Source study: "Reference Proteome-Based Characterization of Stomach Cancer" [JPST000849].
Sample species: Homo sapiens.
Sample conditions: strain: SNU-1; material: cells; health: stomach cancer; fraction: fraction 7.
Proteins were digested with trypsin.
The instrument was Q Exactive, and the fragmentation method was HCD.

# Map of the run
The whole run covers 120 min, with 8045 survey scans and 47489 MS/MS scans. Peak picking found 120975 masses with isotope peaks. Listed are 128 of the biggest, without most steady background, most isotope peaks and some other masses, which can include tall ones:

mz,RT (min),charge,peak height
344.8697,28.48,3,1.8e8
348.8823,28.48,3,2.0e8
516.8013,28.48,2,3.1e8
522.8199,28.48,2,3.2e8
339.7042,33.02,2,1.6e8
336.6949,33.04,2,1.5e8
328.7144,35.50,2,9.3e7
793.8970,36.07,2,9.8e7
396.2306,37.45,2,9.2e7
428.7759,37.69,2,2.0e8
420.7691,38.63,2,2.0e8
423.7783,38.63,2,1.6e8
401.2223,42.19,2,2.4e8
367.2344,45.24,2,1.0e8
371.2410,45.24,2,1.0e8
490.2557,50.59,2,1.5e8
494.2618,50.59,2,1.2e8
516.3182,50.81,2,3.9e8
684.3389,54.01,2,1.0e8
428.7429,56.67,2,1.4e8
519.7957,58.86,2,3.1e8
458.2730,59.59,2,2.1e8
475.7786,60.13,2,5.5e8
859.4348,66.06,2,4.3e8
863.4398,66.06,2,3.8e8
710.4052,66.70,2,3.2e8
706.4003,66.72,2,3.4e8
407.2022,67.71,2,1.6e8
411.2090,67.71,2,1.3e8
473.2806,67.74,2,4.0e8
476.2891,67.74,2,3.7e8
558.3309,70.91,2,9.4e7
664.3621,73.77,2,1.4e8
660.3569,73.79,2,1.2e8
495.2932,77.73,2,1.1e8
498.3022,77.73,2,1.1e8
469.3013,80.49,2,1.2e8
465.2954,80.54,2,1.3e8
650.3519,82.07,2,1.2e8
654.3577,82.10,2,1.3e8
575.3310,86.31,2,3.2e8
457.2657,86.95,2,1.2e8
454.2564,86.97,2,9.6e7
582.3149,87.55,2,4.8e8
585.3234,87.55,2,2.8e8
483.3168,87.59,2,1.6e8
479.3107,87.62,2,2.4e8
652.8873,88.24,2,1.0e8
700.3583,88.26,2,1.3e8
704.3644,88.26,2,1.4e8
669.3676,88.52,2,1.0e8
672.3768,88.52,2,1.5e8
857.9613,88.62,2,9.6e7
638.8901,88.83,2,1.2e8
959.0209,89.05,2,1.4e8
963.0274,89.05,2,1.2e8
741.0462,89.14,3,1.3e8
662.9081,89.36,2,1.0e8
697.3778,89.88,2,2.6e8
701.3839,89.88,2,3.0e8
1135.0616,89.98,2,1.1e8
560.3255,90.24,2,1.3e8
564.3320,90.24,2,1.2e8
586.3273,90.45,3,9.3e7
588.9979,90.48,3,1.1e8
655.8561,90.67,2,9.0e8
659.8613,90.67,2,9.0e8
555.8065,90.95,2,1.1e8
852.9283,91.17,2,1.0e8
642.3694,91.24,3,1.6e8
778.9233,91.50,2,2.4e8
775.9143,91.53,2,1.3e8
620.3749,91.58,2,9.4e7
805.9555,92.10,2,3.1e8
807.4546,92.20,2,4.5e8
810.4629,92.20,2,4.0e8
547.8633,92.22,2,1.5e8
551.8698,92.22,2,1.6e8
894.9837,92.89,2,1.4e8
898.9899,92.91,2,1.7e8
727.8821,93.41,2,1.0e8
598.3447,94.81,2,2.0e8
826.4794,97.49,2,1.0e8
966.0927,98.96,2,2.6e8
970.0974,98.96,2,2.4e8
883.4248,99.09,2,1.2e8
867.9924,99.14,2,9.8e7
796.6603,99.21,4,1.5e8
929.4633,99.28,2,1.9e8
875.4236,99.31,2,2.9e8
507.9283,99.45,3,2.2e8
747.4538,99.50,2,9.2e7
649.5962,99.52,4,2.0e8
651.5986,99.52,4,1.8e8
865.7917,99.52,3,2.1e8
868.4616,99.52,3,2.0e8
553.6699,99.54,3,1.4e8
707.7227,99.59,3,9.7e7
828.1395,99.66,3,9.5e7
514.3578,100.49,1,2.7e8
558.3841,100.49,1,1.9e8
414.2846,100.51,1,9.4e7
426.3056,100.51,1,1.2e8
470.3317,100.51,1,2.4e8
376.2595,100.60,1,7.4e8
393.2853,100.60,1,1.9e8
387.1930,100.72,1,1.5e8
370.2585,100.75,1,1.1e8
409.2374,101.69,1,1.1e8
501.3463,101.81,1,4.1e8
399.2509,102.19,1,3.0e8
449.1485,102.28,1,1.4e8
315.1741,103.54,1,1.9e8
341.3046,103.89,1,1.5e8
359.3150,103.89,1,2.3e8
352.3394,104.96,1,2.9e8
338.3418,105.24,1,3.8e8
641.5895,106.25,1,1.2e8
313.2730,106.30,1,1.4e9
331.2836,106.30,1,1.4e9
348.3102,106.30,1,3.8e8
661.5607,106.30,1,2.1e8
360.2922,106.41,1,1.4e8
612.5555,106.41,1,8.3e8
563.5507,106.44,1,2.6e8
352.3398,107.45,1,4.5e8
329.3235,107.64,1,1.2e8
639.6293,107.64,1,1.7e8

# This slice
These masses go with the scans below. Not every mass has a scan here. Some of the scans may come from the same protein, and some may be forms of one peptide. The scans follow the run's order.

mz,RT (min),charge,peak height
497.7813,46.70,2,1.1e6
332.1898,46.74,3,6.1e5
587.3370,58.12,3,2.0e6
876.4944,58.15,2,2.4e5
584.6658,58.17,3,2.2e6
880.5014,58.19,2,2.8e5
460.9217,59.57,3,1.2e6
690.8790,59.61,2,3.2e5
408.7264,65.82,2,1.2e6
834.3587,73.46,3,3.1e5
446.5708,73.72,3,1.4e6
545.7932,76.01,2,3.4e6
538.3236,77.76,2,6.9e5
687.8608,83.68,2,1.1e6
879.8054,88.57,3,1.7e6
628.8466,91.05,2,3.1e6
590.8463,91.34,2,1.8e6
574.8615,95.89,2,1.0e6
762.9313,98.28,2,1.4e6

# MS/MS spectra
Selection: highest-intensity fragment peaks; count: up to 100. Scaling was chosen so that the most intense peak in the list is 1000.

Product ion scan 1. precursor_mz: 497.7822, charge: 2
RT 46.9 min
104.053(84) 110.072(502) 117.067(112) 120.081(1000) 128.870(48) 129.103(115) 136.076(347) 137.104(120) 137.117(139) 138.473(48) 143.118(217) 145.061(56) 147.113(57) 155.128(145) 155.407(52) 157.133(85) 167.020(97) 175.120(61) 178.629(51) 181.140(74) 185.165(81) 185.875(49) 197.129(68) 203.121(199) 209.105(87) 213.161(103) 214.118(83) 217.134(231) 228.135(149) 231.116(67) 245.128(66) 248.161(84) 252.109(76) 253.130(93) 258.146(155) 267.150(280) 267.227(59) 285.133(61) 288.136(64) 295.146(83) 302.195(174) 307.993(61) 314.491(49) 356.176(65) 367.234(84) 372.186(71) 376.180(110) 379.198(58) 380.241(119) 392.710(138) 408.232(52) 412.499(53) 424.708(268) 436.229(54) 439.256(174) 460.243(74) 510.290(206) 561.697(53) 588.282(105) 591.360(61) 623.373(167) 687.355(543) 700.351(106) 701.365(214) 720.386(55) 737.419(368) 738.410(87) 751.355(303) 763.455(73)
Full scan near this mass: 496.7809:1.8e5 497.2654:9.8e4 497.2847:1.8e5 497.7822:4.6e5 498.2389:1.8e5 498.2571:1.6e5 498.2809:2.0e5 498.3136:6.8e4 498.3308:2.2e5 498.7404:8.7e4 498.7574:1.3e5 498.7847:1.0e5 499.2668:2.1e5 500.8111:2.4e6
ID: SGLNIAHFK(+8)
Reliability: 99%
Protein: Lanosterol 14-alpha demethylase (CYP51A1, Q16850)
Peak annotations: 120.081 (immonium F), 110.072 (immonium H), 737.419 (y6), 510.290 (y4), 302.195 (y2), 439.256 (y3), 623.373 (y5), 258.146 (b3), 155.128 (y1), 137.117 (y1-H2O), 117.067 (a2), 372.186 (b4), 145.061 (b2), 720.386 (y6-NH3), 436.229 (NIAH internal)

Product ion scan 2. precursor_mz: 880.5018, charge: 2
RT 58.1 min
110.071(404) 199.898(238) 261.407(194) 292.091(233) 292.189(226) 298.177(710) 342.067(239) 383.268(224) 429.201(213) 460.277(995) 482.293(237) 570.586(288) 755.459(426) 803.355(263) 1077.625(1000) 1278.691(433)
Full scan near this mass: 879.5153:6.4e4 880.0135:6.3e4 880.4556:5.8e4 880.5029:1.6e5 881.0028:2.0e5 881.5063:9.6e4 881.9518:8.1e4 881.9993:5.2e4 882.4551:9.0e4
ID: SPLLAGGSPPQPVVPAHK(+8)
Reliability: 90%
Protein: Nucleoporin NUP35 (NUP35, Q8NFH5)
Peak annotations: 1077.625 (y10), 460.277 (y4), 298.177 (b3), 1278.691 (y13), 755.459 (y7), 110.071 (immonium H), 482.293 (b5), 292.189 (y2)

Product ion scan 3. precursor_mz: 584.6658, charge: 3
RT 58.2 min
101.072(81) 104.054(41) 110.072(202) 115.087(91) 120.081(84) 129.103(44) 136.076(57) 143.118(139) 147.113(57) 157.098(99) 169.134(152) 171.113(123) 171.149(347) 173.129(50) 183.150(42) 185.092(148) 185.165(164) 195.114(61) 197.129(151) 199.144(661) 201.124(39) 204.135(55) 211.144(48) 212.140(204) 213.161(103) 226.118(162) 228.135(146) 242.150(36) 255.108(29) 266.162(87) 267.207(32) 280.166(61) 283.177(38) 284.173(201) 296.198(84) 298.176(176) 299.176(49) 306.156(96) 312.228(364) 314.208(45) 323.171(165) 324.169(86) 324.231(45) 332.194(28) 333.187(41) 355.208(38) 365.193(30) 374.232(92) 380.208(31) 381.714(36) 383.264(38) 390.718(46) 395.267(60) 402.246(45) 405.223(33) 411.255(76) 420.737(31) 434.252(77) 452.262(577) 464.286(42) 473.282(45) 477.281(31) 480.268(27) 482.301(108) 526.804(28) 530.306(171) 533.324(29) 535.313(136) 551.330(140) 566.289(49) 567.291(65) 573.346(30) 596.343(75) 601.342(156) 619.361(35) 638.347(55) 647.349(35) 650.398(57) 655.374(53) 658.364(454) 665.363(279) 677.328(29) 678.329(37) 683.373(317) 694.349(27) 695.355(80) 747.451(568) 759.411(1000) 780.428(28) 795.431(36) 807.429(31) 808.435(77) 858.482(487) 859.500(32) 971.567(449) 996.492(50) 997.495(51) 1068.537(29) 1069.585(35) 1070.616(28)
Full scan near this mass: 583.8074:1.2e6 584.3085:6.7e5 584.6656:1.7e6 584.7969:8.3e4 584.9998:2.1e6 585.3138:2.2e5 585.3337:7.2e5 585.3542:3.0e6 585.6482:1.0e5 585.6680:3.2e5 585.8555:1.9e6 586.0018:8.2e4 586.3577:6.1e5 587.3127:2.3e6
Compared with scan 2, the neutral mass is about 8.01 Da lighter. The peaks in common include that scan's b3 and b5. Shifted by that mass: scan 2's y2 to 284.173, y4 to 452.262, y7 to 747.451.
ID: SPLLAGGSPPQPVVPAHK
Reliability: 99%
Protein: Nucleoporin NUP35 (NUP35, Q8NFH5)
Peak annotations: 452.262 (y4), 747.451 (y7), 858.482 (y8-NH3), 683.373 (b8), 665.363 (b8-H2O), 110.072 (immonium H), 284.173 (y2), 298.176 (b3), 323.171 (PPQ internal), 185.092 (b2), 551.330 (y5), 535.313 (y10^2+), 482.301 (b5), 157.098 (a2), 306.156 (PAH internal), 374.232 (y7^2+), 266.162 (y2-H2O), 296.198 (PVV internal), 101.072 (immonium Q), 434.252 (y4-H2O), 411.255 (b4), 596.343 (b7), 280.166 (b3-H2O), 395.267 (PLLA internal), 650.398 (y6), 147.113 (y1), 655.374 (a8), 324.231 (PLL internal), 129.103 (y1-H2O), 464.286 (b5-H2O), 383.264 (a4), 355.208 (y3), 242.150 (LAG internal), 405.223 (VPAH internal), 780.428 (b9), 526.804 (y10-NH3^2+)
Probably co-isolated: VVLVTGAGAGLGR, charge 2, m/z 585.35; its peaks: 199.144 (b2), 312.228 (b3), 402.246 (y4), 473.282 (y5), 530.306 (y6), 601.342 (y7), 658.364 (y8), 759.411 (y9), 971.567 (y11)

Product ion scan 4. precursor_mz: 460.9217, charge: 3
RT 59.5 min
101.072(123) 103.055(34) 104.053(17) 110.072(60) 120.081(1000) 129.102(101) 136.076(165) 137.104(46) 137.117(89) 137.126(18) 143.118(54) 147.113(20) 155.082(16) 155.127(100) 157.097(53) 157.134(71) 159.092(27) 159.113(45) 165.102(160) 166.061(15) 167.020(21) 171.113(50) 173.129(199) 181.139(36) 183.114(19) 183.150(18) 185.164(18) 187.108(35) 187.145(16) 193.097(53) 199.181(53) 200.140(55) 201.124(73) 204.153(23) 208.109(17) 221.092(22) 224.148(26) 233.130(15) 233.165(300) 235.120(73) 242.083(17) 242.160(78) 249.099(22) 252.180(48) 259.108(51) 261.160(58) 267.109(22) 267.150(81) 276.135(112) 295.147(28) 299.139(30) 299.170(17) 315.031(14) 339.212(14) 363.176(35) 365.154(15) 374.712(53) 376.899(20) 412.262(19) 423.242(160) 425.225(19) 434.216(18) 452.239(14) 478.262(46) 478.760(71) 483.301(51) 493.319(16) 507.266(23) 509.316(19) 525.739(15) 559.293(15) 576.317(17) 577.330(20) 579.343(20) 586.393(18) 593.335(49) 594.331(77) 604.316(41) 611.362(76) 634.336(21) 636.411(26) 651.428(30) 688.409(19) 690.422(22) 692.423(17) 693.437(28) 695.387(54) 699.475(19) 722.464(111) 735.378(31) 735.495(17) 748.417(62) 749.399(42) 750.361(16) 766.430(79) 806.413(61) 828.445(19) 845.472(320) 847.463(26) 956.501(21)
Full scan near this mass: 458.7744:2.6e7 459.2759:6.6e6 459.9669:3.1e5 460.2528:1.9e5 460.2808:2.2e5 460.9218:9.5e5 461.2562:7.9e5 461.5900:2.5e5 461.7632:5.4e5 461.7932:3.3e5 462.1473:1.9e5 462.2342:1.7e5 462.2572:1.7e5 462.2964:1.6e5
ID: LFFQPHQAGLSK(+8)
Reliability: 99%
Protein: Ubiquitin-like modifier-activating enzyme 5 (UBA5, Q9GZZ9)
Peak annotations: 120.081 (immonium F), 845.472 (y8), 233.165 (a2), 173.129 (LS-CO internal), 423.242 (y8^2+), 101.072 (immonium Q), 276.135 (FQ internal), 155.127 (y1), 137.117 (y1-H2O), 242.160 (y2), 594.331 (y6-NH3), 611.362 (y6), 201.124 (LS internal), 235.120 (PH internal), 478.760 (y9-NH3^2+), 748.417 (y7), 110.072 (immonium H), 261.160 (b2), 143.118 (GL-CO internal), 374.712 (y7^2+), 483.301 (y5), 171.113 (GL internal), 478.262 (y9-H2O^2+), 604.316 (PHQAGL internal), 363.176 (QPH internal), 224.148 (y2-H2O), 956.501 (y9-NH3), 634.336 (y11^2+), 183.114 (LS-H2O internal), 412.262 (y4), 828.445 (y8-NH3), 434.216 (PHQA internal)

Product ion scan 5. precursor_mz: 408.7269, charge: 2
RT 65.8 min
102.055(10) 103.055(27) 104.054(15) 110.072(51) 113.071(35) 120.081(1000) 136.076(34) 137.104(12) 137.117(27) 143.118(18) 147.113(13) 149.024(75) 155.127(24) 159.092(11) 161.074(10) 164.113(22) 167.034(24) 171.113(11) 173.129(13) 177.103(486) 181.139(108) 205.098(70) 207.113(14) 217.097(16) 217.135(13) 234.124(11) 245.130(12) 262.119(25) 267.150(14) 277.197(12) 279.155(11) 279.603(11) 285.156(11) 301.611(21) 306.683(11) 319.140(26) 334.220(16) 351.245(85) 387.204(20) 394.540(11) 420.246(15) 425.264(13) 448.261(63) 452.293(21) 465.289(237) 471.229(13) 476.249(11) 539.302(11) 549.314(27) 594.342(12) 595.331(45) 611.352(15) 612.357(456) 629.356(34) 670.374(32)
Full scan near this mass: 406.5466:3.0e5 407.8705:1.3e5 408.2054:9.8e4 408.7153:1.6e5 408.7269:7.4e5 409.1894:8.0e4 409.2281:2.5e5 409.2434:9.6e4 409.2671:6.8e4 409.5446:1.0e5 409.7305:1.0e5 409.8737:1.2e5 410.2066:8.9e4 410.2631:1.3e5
ID: GFFNGLR(+6)
Reliability: 98%
Protein: Dehydrogenase/reductase SDR family member 7 (DHRS7, Q9Y394)
Peak annotations: 120.081 (immonium F), 177.103 (a2), 612.357 (y5), 465.289 (y4), 181.139 (y1), 351.245 (y3), 205.098 (b2), 448.261 (y4-NH3), 595.331 (y5-NH3), 319.140 (FNG internal), 262.119 (FN internal), 164.113 (y1-NH3), 143.118 (GL-CO internal), 334.220 (y3-NH3), 277.197 (y2-NH3), 285.156 (NGL internal), 306.683 (y5^2+), 234.124 (FN-CO internal), 171.113 (GL internal)

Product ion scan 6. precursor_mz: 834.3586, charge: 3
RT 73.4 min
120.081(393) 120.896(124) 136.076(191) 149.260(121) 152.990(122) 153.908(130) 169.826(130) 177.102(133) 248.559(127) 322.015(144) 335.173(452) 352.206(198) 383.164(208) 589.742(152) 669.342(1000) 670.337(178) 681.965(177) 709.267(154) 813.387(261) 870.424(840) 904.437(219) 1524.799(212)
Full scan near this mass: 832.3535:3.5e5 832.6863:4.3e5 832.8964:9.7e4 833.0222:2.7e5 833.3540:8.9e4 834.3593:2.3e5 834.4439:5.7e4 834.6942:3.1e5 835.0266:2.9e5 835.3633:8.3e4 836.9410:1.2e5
ID: GFGDGYNGYGGGPGGGNFGGSPGYGGGR(+6)
Reliability: 60%
Protein: Heterogeneous nuclear ribonucleoproteins A2/B1 (HNRNPA2B1, P22626), if the peptide is right
Peak annotations: 669.342 (y7), 870.424 (y10), 335.173 (y7^2+), 120.081 (immonium F), 813.387 (y9), 352.206 (y4), 136.076 (immonium Y), 177.102 (a2)

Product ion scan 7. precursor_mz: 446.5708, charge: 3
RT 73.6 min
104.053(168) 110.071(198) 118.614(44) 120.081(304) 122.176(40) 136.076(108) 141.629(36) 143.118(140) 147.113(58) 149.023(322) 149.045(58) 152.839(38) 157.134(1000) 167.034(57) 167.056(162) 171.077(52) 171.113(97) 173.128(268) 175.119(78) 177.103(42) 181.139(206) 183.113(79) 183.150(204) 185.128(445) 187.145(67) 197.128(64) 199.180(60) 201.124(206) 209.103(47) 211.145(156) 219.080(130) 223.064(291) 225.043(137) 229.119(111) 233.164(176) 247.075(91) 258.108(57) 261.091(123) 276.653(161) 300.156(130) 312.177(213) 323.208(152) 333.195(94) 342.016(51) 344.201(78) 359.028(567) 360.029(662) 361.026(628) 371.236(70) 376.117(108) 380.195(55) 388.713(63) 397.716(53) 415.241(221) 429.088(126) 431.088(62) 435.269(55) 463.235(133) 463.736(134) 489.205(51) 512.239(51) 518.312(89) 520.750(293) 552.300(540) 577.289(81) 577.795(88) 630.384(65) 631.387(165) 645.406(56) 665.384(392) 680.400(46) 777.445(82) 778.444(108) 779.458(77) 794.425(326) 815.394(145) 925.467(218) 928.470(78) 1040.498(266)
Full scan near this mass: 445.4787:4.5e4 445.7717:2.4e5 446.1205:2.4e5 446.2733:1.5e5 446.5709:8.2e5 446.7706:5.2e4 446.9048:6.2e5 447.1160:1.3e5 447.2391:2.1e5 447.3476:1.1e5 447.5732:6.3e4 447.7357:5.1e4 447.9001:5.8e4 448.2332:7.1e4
ID: LALDMEIHAYR(+6)
Reliability: 99%
Protein: Prelamin-A/C (LMNA, P02545)
Peak annotations: 157.134 (a2), 552.300 (y4), 185.128 (b2), 665.384 (y5), 794.425 (y6), 520.750 (y8^2+), 1040.498 (y8), 415.241 (y3), 925.467 (y7), 181.139 (y1), 110.071 (immonium H), 104.053 (immonium M), 276.653 (y4^2+), 463.736 (y7^2+ isotope), 463.235 (y7^2+), 300.156 (ALD internal), 136.076 (immonium Y), 376.117 (DME internal), 333.195 (y5^2+), 577.795 (y9^2+ isotope), 577.289 (y9^2+), 344.201 (y2), 388.713 (y6-H2O^2+), 380.195 (EIH internal), 397.716 (y6^2+), 489.205 (LDME internal), 512.239 (y8-NH3^2+)

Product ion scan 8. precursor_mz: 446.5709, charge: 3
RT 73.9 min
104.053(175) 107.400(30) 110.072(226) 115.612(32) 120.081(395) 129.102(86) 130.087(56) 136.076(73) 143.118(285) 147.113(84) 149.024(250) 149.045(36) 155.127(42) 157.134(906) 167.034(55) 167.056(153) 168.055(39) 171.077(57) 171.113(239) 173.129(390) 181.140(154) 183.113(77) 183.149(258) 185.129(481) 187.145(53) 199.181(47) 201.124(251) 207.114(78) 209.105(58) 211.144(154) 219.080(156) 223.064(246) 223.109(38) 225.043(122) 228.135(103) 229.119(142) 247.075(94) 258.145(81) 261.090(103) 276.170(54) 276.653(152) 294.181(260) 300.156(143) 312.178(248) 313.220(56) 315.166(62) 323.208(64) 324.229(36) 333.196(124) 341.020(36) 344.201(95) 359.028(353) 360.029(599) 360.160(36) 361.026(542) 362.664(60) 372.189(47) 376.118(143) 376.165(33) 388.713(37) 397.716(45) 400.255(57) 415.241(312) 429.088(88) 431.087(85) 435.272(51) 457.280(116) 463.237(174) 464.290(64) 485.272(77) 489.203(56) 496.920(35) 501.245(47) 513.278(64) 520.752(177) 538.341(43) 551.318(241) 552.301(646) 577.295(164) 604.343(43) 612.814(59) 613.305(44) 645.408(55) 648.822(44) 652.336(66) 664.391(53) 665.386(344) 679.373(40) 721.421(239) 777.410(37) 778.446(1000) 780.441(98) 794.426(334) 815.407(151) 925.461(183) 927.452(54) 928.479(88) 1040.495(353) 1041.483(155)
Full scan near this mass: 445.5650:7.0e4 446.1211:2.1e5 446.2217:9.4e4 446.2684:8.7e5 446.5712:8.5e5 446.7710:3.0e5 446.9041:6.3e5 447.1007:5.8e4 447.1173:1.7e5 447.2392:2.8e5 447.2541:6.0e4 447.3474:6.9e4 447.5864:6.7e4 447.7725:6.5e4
Same precursor as scan 7 and at about the same time. The peaks in common include scan 7's y5^2+, y6, y6^2+, y7, y7^2+, y8, y8^2+ and y9^2+.
ID: LALDMEIHAYR(+6)
Reliability: 99%
Protein: Prelamin-A/C (LMNA, P02545)
Peak annotations: 157.134 (a2), 552.301 (y4), 185.129 (b2), 1040.495 (y8), 665.386 (y5), 794.426 (y6), 415.241 (y3), 110.072 (immonium H), 925.461 (y7), 520.752 (y8^2+), 104.053 (immonium M), 463.237 (y7^2+), 577.295 (y9^2+), 181.140 (y1), 276.653 (y4^2+), 376.118 (DME internal), 300.156 (ALD internal), 333.196 (y5^2+), 344.201 (y2), 136.076 (immonium Y), 612.814 (y10^2+), 489.203 (LDME internal), 397.716 (y6^2+), 777.410 (y6-NH3), 388.713 (y6-H2O^2+), 360.160 (LDM internal)

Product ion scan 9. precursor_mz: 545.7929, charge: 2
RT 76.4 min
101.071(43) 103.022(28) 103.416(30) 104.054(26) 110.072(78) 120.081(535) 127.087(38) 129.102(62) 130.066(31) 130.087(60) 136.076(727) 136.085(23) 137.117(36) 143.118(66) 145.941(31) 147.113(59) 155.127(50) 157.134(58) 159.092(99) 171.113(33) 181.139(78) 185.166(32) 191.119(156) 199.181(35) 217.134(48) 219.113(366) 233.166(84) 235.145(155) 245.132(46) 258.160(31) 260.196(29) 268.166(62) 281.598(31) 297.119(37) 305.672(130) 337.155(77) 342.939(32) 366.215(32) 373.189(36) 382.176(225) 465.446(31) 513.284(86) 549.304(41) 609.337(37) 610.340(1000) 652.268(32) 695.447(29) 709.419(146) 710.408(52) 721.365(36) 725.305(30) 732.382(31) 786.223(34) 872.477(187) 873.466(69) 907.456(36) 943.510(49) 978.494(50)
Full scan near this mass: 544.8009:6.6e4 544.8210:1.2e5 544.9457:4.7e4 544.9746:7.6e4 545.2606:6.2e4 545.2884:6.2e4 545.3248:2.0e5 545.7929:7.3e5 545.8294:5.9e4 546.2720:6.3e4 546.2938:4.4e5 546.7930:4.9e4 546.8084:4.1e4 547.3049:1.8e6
ID: FAYVPFGAGR(+6)
Reliability: 99%
Protein: Lanosterol 14-alpha demethylase (CYP51A1, Q16850)
Peak annotations: 610.340 (y6), 136.076 (immonium Y), 120.081 (immonium F), 219.113 (b2), 382.176 (b3), 872.477 (y8), 191.119 (a2), 709.419 (y7), 305.672 (y6^2+), 513.284 (y5), 181.139 (y1), 943.510 (y9), 373.189 (PFGA internal), 366.215 (y4)

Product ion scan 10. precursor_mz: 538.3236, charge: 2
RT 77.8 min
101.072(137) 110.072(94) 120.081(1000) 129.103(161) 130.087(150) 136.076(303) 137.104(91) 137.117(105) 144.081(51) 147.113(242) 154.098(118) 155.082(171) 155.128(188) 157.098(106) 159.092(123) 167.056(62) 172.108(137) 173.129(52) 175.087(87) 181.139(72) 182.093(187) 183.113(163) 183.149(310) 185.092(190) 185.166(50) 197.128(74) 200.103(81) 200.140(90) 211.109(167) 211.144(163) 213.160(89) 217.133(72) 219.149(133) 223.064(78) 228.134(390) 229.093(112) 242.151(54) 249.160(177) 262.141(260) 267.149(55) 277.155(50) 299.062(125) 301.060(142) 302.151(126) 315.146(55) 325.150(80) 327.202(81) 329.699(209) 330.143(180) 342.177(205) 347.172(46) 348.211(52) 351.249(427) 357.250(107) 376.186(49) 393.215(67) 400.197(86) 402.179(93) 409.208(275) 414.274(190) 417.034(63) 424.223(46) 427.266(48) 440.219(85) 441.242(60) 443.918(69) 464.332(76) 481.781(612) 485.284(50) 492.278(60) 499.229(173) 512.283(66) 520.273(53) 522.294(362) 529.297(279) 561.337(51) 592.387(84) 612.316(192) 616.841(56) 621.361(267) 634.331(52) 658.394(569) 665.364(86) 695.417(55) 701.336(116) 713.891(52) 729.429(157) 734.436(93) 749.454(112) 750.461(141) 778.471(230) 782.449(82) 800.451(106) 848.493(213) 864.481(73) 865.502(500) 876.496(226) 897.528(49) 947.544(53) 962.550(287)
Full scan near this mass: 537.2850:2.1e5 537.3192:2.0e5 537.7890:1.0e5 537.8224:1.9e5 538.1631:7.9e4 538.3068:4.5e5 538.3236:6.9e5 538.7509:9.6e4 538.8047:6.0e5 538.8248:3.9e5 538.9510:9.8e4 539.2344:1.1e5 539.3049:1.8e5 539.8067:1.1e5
ID: IPSWQIPVK(+8)
Reliability: 99%
Protein: Peroxisomal membrane protein PEX14 (PEX14, O75381)
Peak annotations: 481.781 (y8^2+), 865.502 (y7), 351.249 (y3), 183.149 (a2), 962.550 (y8), 778.471 (y6), 612.316 (b5), 155.128 (y1), 499.229 (PSWQ internal), 211.144 (b2), 101.072 (immonium Q), 159.092 (immonium W), 137.117 (y1-H2O), 402.179 (SWQ internal), 592.387 (y5), 464.332 (y4)

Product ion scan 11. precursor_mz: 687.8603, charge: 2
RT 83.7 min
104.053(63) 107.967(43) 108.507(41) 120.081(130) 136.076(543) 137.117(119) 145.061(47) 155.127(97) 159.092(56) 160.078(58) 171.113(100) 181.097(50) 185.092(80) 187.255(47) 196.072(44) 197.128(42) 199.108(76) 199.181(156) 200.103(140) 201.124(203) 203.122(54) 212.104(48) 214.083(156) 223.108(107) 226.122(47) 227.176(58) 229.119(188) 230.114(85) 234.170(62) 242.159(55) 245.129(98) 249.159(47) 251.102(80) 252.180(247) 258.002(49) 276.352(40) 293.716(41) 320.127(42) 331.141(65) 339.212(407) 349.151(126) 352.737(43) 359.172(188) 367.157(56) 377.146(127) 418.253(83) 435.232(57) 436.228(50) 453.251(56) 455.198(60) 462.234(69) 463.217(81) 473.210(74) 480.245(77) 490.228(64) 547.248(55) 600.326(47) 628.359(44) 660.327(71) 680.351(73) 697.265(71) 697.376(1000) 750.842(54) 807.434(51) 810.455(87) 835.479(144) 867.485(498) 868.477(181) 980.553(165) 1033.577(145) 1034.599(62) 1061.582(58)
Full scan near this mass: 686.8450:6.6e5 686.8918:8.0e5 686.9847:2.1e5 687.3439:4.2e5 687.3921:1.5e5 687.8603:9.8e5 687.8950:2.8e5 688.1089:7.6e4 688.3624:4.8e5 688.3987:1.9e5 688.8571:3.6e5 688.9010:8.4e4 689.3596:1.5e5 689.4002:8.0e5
ID: GSSYLGIPFNPSK(+8)
Reliability: 99%
Protein: Geranylgeranyl transferase type-1 subunit beta (PGGT1B, P53609)
Peak annotations: 697.376 (y6), 136.076 (immonium Y), 867.485 (y8), 339.212 (y3), 359.172 (PFN internal), 980.553 (y9), 214.083 (b3-H2O), 120.081 (immonium F), 377.146 (b4-H2O), 137.117 (y1-H2O), 223.108 (SY-CO internal), 171.113 (LG internal), 245.129 (PF internal), 155.127 (y1), 810.455 (y7), 251.102 (SY internal), 185.092 (PS internal), 680.351 (y6-NH3), 660.327 (b7-H2O), 490.228 (b5-H2O), 453.251 (y4), 547.248 (b6-H2O), 242.159 (y2), 436.228 (y4-NH3), 212.104 (NP internal), 600.326 (y5), 145.061 (b2)

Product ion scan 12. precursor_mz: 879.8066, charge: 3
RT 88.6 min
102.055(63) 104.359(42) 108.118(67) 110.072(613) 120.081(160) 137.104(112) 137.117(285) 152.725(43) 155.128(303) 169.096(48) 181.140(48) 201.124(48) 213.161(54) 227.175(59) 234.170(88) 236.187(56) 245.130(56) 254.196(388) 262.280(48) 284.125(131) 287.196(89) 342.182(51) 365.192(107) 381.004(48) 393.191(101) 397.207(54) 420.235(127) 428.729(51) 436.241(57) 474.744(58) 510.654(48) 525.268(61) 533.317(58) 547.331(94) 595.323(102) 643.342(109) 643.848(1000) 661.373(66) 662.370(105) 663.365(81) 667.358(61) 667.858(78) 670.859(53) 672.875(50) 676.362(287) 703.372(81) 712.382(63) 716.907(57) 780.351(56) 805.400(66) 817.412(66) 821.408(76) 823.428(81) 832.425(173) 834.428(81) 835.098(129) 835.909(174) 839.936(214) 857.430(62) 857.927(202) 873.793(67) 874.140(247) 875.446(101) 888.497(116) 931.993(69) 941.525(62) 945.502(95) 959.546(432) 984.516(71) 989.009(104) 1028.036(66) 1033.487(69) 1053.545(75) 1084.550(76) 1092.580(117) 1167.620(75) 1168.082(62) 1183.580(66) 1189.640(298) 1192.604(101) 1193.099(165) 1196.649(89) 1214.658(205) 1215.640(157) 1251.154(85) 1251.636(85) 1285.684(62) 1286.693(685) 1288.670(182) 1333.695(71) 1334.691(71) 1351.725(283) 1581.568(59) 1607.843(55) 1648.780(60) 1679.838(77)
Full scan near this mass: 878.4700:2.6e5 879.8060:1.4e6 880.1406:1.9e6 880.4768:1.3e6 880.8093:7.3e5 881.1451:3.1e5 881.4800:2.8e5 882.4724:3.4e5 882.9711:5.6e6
ID: K(+8)PADLQNLAPGTHPPFITFNSEVK(+8)
Reliability: 99%
Protein: Chloride intracellular channel protein 4 (CLIC4, Q9Y696)
Peak annotations: 643.848 (y11^2+), 1286.693 (y11), 110.072 (immonium H), 959.546 (b9), 254.196 (y2), 155.128 (y1), 1189.640 (y10), 676.362 (b13^2+), 137.117 (y1-H2O), 1351.725 (b13), 874.140 (precursor-NH3^3+), 839.936 (y15^2+), 1214.658 (b12), 832.425 (y7), 1193.099 (b22^2+ isotope), 120.081 (immonium F), 284.125 (PAD internal), 420.235 (b4), 1092.580 (y9), 888.497 (b8), 989.009 (y18^2+), 595.323 (y10^2+), 393.191 (PGTH internal), 1192.604 (b22^2+), 875.446 (y16^2+), 945.502 (y8), 1196.649 (b12-H2O), 287.196 (b3-H2O), 234.170 (b2), 1251.154 (y23^2+), 703.372 (y12-H2O^2+), 667.858 (b13-NH3^2+), 1334.691 (b13-NH3), 1333.695 (b13-H2O), 931.993 (y17^2+), 873.793 (precursor-H2O^3+), 661.373 (b6), 102.055 (immonium E), 712.382 (y12^2+), 941.525 (b9-H2O), 667.358 (b13-H2O^2+), 525.268 (PADLQ internal), 533.317 (b5), 436.241 (b8-NH3^2+), 236.187 (y2-H2O), 245.130 (PF internal), 397.207 (PADL internal), 342.182 (PPF internal), 169.096 (PA internal)

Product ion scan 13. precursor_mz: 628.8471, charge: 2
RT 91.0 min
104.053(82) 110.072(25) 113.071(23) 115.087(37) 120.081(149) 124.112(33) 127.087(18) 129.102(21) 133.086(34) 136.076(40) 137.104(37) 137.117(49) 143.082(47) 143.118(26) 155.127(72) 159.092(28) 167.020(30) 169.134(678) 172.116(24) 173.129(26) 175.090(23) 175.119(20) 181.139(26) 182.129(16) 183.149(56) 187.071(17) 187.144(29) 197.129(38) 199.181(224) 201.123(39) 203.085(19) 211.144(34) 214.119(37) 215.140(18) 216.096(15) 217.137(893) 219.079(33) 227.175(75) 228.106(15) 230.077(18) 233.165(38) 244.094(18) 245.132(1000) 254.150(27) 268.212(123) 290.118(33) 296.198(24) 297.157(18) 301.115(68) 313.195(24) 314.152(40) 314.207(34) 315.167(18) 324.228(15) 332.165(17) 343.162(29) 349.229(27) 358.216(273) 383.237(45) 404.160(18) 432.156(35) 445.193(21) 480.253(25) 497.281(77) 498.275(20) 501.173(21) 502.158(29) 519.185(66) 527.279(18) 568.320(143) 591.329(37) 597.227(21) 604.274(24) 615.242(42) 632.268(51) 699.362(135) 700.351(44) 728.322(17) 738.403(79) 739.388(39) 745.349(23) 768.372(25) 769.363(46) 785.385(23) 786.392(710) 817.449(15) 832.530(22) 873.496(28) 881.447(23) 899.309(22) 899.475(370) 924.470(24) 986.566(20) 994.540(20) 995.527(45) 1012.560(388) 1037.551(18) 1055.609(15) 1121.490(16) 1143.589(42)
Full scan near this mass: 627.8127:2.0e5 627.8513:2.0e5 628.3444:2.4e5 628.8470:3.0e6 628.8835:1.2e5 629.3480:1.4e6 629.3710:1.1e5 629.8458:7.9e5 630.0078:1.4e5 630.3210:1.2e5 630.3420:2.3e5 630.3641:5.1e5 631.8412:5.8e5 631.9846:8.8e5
ID: LMLISMANDLK(+8)
Reliability: 99%
Protein: Dehydrogenase/reductase SDR family member 7 (DHRS7, Q9Y394)
Peak annotations: 245.132 (b2), 217.137 (a2), 786.392 (y7), 1012.560 (y9), 899.475 (y8), 358.216 (b3), 199.181 (LI-CO internal), 568.320 (y5), 699.362 (y6), 268.212 (y2), 104.053 (immonium M), 497.281 (y4), 227.175 (LI internal), 155.127 (y1), 301.115 (AND internal), 137.117 (y1-H2O), 769.363 (y7-NH3), 383.237 (y3), 995.527 (y9-NH3), 314.152 (ISM-H2O internal), 201.123 (IS internal), 432.156 (MAND internal), 314.207 (LIS internal), 219.079 (SM internal), 290.118 (SMA internal), 343.162 (NDL internal), 173.129 (IS-CO internal), 480.253 (y4-NH3), 296.198 (LIS-H2O internal), 175.090 (MA-CO internal), 498.275 (y9-NH3^2+), 203.085 (MA internal), 230.077 (ND internal), 404.160 (SMAN internal), 332.165 (ISM internal)

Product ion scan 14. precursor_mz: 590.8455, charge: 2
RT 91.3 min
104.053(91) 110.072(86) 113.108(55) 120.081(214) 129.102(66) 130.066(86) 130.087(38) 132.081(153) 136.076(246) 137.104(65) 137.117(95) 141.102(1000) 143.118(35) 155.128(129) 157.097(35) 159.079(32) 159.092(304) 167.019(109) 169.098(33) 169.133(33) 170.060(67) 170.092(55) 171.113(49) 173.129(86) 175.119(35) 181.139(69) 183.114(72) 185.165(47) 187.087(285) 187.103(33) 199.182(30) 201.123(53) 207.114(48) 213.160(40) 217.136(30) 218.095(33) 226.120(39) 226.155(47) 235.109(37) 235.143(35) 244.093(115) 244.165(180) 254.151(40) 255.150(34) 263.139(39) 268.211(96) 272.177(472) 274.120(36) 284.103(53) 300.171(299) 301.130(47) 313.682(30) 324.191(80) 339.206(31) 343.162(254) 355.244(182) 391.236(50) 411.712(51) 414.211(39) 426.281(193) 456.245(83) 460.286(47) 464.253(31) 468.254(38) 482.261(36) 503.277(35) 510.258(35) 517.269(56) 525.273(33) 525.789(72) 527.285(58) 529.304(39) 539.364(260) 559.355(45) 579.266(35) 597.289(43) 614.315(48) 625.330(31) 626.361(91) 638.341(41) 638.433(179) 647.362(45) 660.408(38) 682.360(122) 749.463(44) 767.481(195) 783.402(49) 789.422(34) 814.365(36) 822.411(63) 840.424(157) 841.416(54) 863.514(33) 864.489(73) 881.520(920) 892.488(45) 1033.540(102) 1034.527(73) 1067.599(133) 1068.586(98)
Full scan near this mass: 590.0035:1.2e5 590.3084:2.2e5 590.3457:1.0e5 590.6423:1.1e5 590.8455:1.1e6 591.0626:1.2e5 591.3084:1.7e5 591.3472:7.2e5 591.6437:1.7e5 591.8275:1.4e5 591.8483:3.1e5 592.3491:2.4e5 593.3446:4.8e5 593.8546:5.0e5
ID: LWNEVLASLK(+8)
Reliability: 99%
Protein: E3 ubiquitin-protein ligase UHRF1 (UHRF1, Q96T88)
Peak annotations: 881.520 (y8), 272.177 (a2), 159.092 (immonium W), 300.171 (b2), 539.364 (y5), 343.162 (NEV internal), 767.481 (y7), 426.281 (y4), 355.244 (y3), 638.433 (y6), 1067.599 (y9), 155.128 (y1), 268.211 (y2), 137.117 (y1-H2O), 456.245 (NEVL internal), 864.489 (y8-NH3), 525.789 (y9-NH3^2+), 749.463 (y7-H2O), 414.211 (b3), 863.514 (y8-H2O)

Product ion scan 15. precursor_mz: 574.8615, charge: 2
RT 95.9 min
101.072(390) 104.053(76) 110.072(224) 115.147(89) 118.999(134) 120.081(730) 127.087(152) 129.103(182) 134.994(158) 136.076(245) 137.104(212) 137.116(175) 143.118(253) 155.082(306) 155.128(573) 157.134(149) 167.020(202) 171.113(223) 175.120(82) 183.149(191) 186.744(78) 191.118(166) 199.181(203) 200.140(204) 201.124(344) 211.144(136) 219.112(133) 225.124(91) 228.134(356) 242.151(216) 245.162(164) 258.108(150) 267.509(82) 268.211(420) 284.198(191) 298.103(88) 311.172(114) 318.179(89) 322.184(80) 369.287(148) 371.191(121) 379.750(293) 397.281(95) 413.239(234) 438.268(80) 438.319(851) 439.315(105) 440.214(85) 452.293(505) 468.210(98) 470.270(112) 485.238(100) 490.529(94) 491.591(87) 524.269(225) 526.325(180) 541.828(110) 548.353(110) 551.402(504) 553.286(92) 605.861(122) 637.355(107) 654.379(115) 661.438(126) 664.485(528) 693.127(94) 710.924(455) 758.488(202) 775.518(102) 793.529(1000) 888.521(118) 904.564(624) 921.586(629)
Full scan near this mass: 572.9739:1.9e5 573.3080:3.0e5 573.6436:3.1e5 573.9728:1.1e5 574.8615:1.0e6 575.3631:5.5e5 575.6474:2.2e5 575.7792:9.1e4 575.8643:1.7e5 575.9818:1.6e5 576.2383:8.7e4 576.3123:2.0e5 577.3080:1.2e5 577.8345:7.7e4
ID: GGIQELIGLIK(+8)
Reliability: 99%
Protein: Replication factor C subunit 1 (RFC1, P35251)
Peak annotations: 793.529 (y7), 438.319 (y4), 921.586 (y8), 904.564 (y8-NH3), 155.128 (y1), 664.485 (y6), 452.293 (y8-H2O^2+), 551.402 (y5), 268.211 (y2), 101.072 (immonium Q), 228.134 (b3), 413.239 (ELIG internal), 200.140 (a3), 284.198 (LIG internal), 137.116 (y1-H2O), 371.191 (IQE internal), 775.518 (y7-H2O), 485.238 (b5), 468.210 (b5-NH3), 397.281 (LIGL internal)

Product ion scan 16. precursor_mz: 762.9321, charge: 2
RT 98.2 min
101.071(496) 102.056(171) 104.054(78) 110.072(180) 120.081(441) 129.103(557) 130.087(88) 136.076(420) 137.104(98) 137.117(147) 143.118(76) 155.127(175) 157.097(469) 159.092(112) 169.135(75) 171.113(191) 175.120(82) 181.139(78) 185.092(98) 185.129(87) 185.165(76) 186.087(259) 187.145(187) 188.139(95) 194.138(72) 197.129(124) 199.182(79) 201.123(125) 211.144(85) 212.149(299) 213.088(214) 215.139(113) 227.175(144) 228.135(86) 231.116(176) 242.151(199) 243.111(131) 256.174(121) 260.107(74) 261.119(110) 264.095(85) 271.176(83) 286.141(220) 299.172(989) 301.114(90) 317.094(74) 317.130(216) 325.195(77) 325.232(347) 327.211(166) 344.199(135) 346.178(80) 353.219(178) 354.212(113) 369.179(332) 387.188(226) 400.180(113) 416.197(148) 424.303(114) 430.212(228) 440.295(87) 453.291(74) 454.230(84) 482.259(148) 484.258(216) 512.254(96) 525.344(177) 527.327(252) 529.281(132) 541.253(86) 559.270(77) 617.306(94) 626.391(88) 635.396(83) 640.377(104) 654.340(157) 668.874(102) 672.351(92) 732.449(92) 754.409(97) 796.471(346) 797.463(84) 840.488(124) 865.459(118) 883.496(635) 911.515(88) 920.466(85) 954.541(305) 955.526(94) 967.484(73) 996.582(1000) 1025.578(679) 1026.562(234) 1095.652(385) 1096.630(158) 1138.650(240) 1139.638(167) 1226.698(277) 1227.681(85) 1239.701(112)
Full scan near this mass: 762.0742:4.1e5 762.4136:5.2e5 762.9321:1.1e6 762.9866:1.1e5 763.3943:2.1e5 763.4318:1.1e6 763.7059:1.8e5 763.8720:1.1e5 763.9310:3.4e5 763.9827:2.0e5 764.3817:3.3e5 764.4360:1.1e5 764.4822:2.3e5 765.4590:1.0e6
ID: LGQMVLSGVDTVLGK(+8)
Reliability: 99%
Protein: Perilipin-3 (PLIN3, O60664)
Peak annotations: 996.582 (y10), 299.172 (b3), 883.496 (y9), 101.071 (immonium Q), 1095.652 (y11), 325.232 (y3), 796.471 (y8), 212.149 (y2), 1226.698 (y12), 430.212 (b4), 317.130 (GQM internal), 171.113 (b2), 525.344 (y5), 155.127 (y1), 416.197 (GQMV internal), 137.117 (y1-H2O), 344.199 (MVL internal), 529.281 (b5), 424.303 (y4), 640.377 (y6), 668.874 (y13-H2O^2+), 512.254 (b5-NH3), 271.176 (a3), 104.054 (immonium M), 143.118 (a2), 194.138 (y2-H2O)

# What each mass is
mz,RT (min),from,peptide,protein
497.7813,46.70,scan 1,SGLNIAHFK(+8),CYP51A1
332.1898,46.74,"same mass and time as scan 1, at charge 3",SGLNIAHFK(+8),CYP51A1
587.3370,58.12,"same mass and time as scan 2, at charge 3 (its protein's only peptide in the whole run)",SPLLAGGSPPQPVVPAHK(+8),NUP35 (rests on one peptide)
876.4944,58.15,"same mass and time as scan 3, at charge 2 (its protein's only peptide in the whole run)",SPLLAGGSPPQPVVPAHK,NUP35 (rests on one peptide)
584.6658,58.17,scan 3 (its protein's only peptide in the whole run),SPLLAGGSPPQPVVPAHK,NUP35 (rests on one peptide)
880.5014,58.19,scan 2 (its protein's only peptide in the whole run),SPLLAGGSPPQPVVPAHK(+8),NUP35 (rests on one peptide)
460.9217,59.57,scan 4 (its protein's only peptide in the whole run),LFFQPHQAGLSK(+8),UBA5 (rests on one peptide)
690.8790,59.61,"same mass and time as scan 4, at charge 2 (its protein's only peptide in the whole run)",LFFQPHQAGLSK(+8),UBA5 (rests on one peptide)
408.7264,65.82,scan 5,GFFNGLR(+6),DHRS7
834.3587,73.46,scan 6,GFGDGYNGYGGGPGGGNFGGSPGYGGGR(+6) (uncertain),"HNRNPA2B1, if the peptide is right"
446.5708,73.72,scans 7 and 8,LALDMEIHAYR(+6),LMNA
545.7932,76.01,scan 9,FAYVPFGAGR(+6),CYP51A1
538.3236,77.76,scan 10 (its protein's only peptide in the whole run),IPSWQIPVK(+8),PEX14 (rests on one peptide)
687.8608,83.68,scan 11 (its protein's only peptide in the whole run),GSSYLGIPFNPSK(+8),PGGT1B (rests on one peptide)
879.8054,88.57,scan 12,K(+8)PADLQNLAPGTHPPFITFNSEVK(+8),CLIC4
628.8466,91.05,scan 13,LMLISMANDLK(+8),DHRS7
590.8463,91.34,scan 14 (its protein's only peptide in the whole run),LWNEVLASLK(+8),UHRF1 (rests on one peptide)
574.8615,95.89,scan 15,GGIQELIGLIK(+8),RFC1
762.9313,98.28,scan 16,LGQMVLSGVDTVLGK(+8),PLIN3

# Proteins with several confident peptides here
- Scans 1 and 9: 2 peptides of Lanosterol 14-alpha demethylase (CYP51A1, Q16850). These scans cover residues 167-175 and 443-452 of its 509 residues.
- Scans 5 and 13: 2 peptides of Dehydrogenase/reductase SDR family member 7 (DHRS7, Q9Y394). These scans cover residues 212-218 and 272-282 of its 339 residues.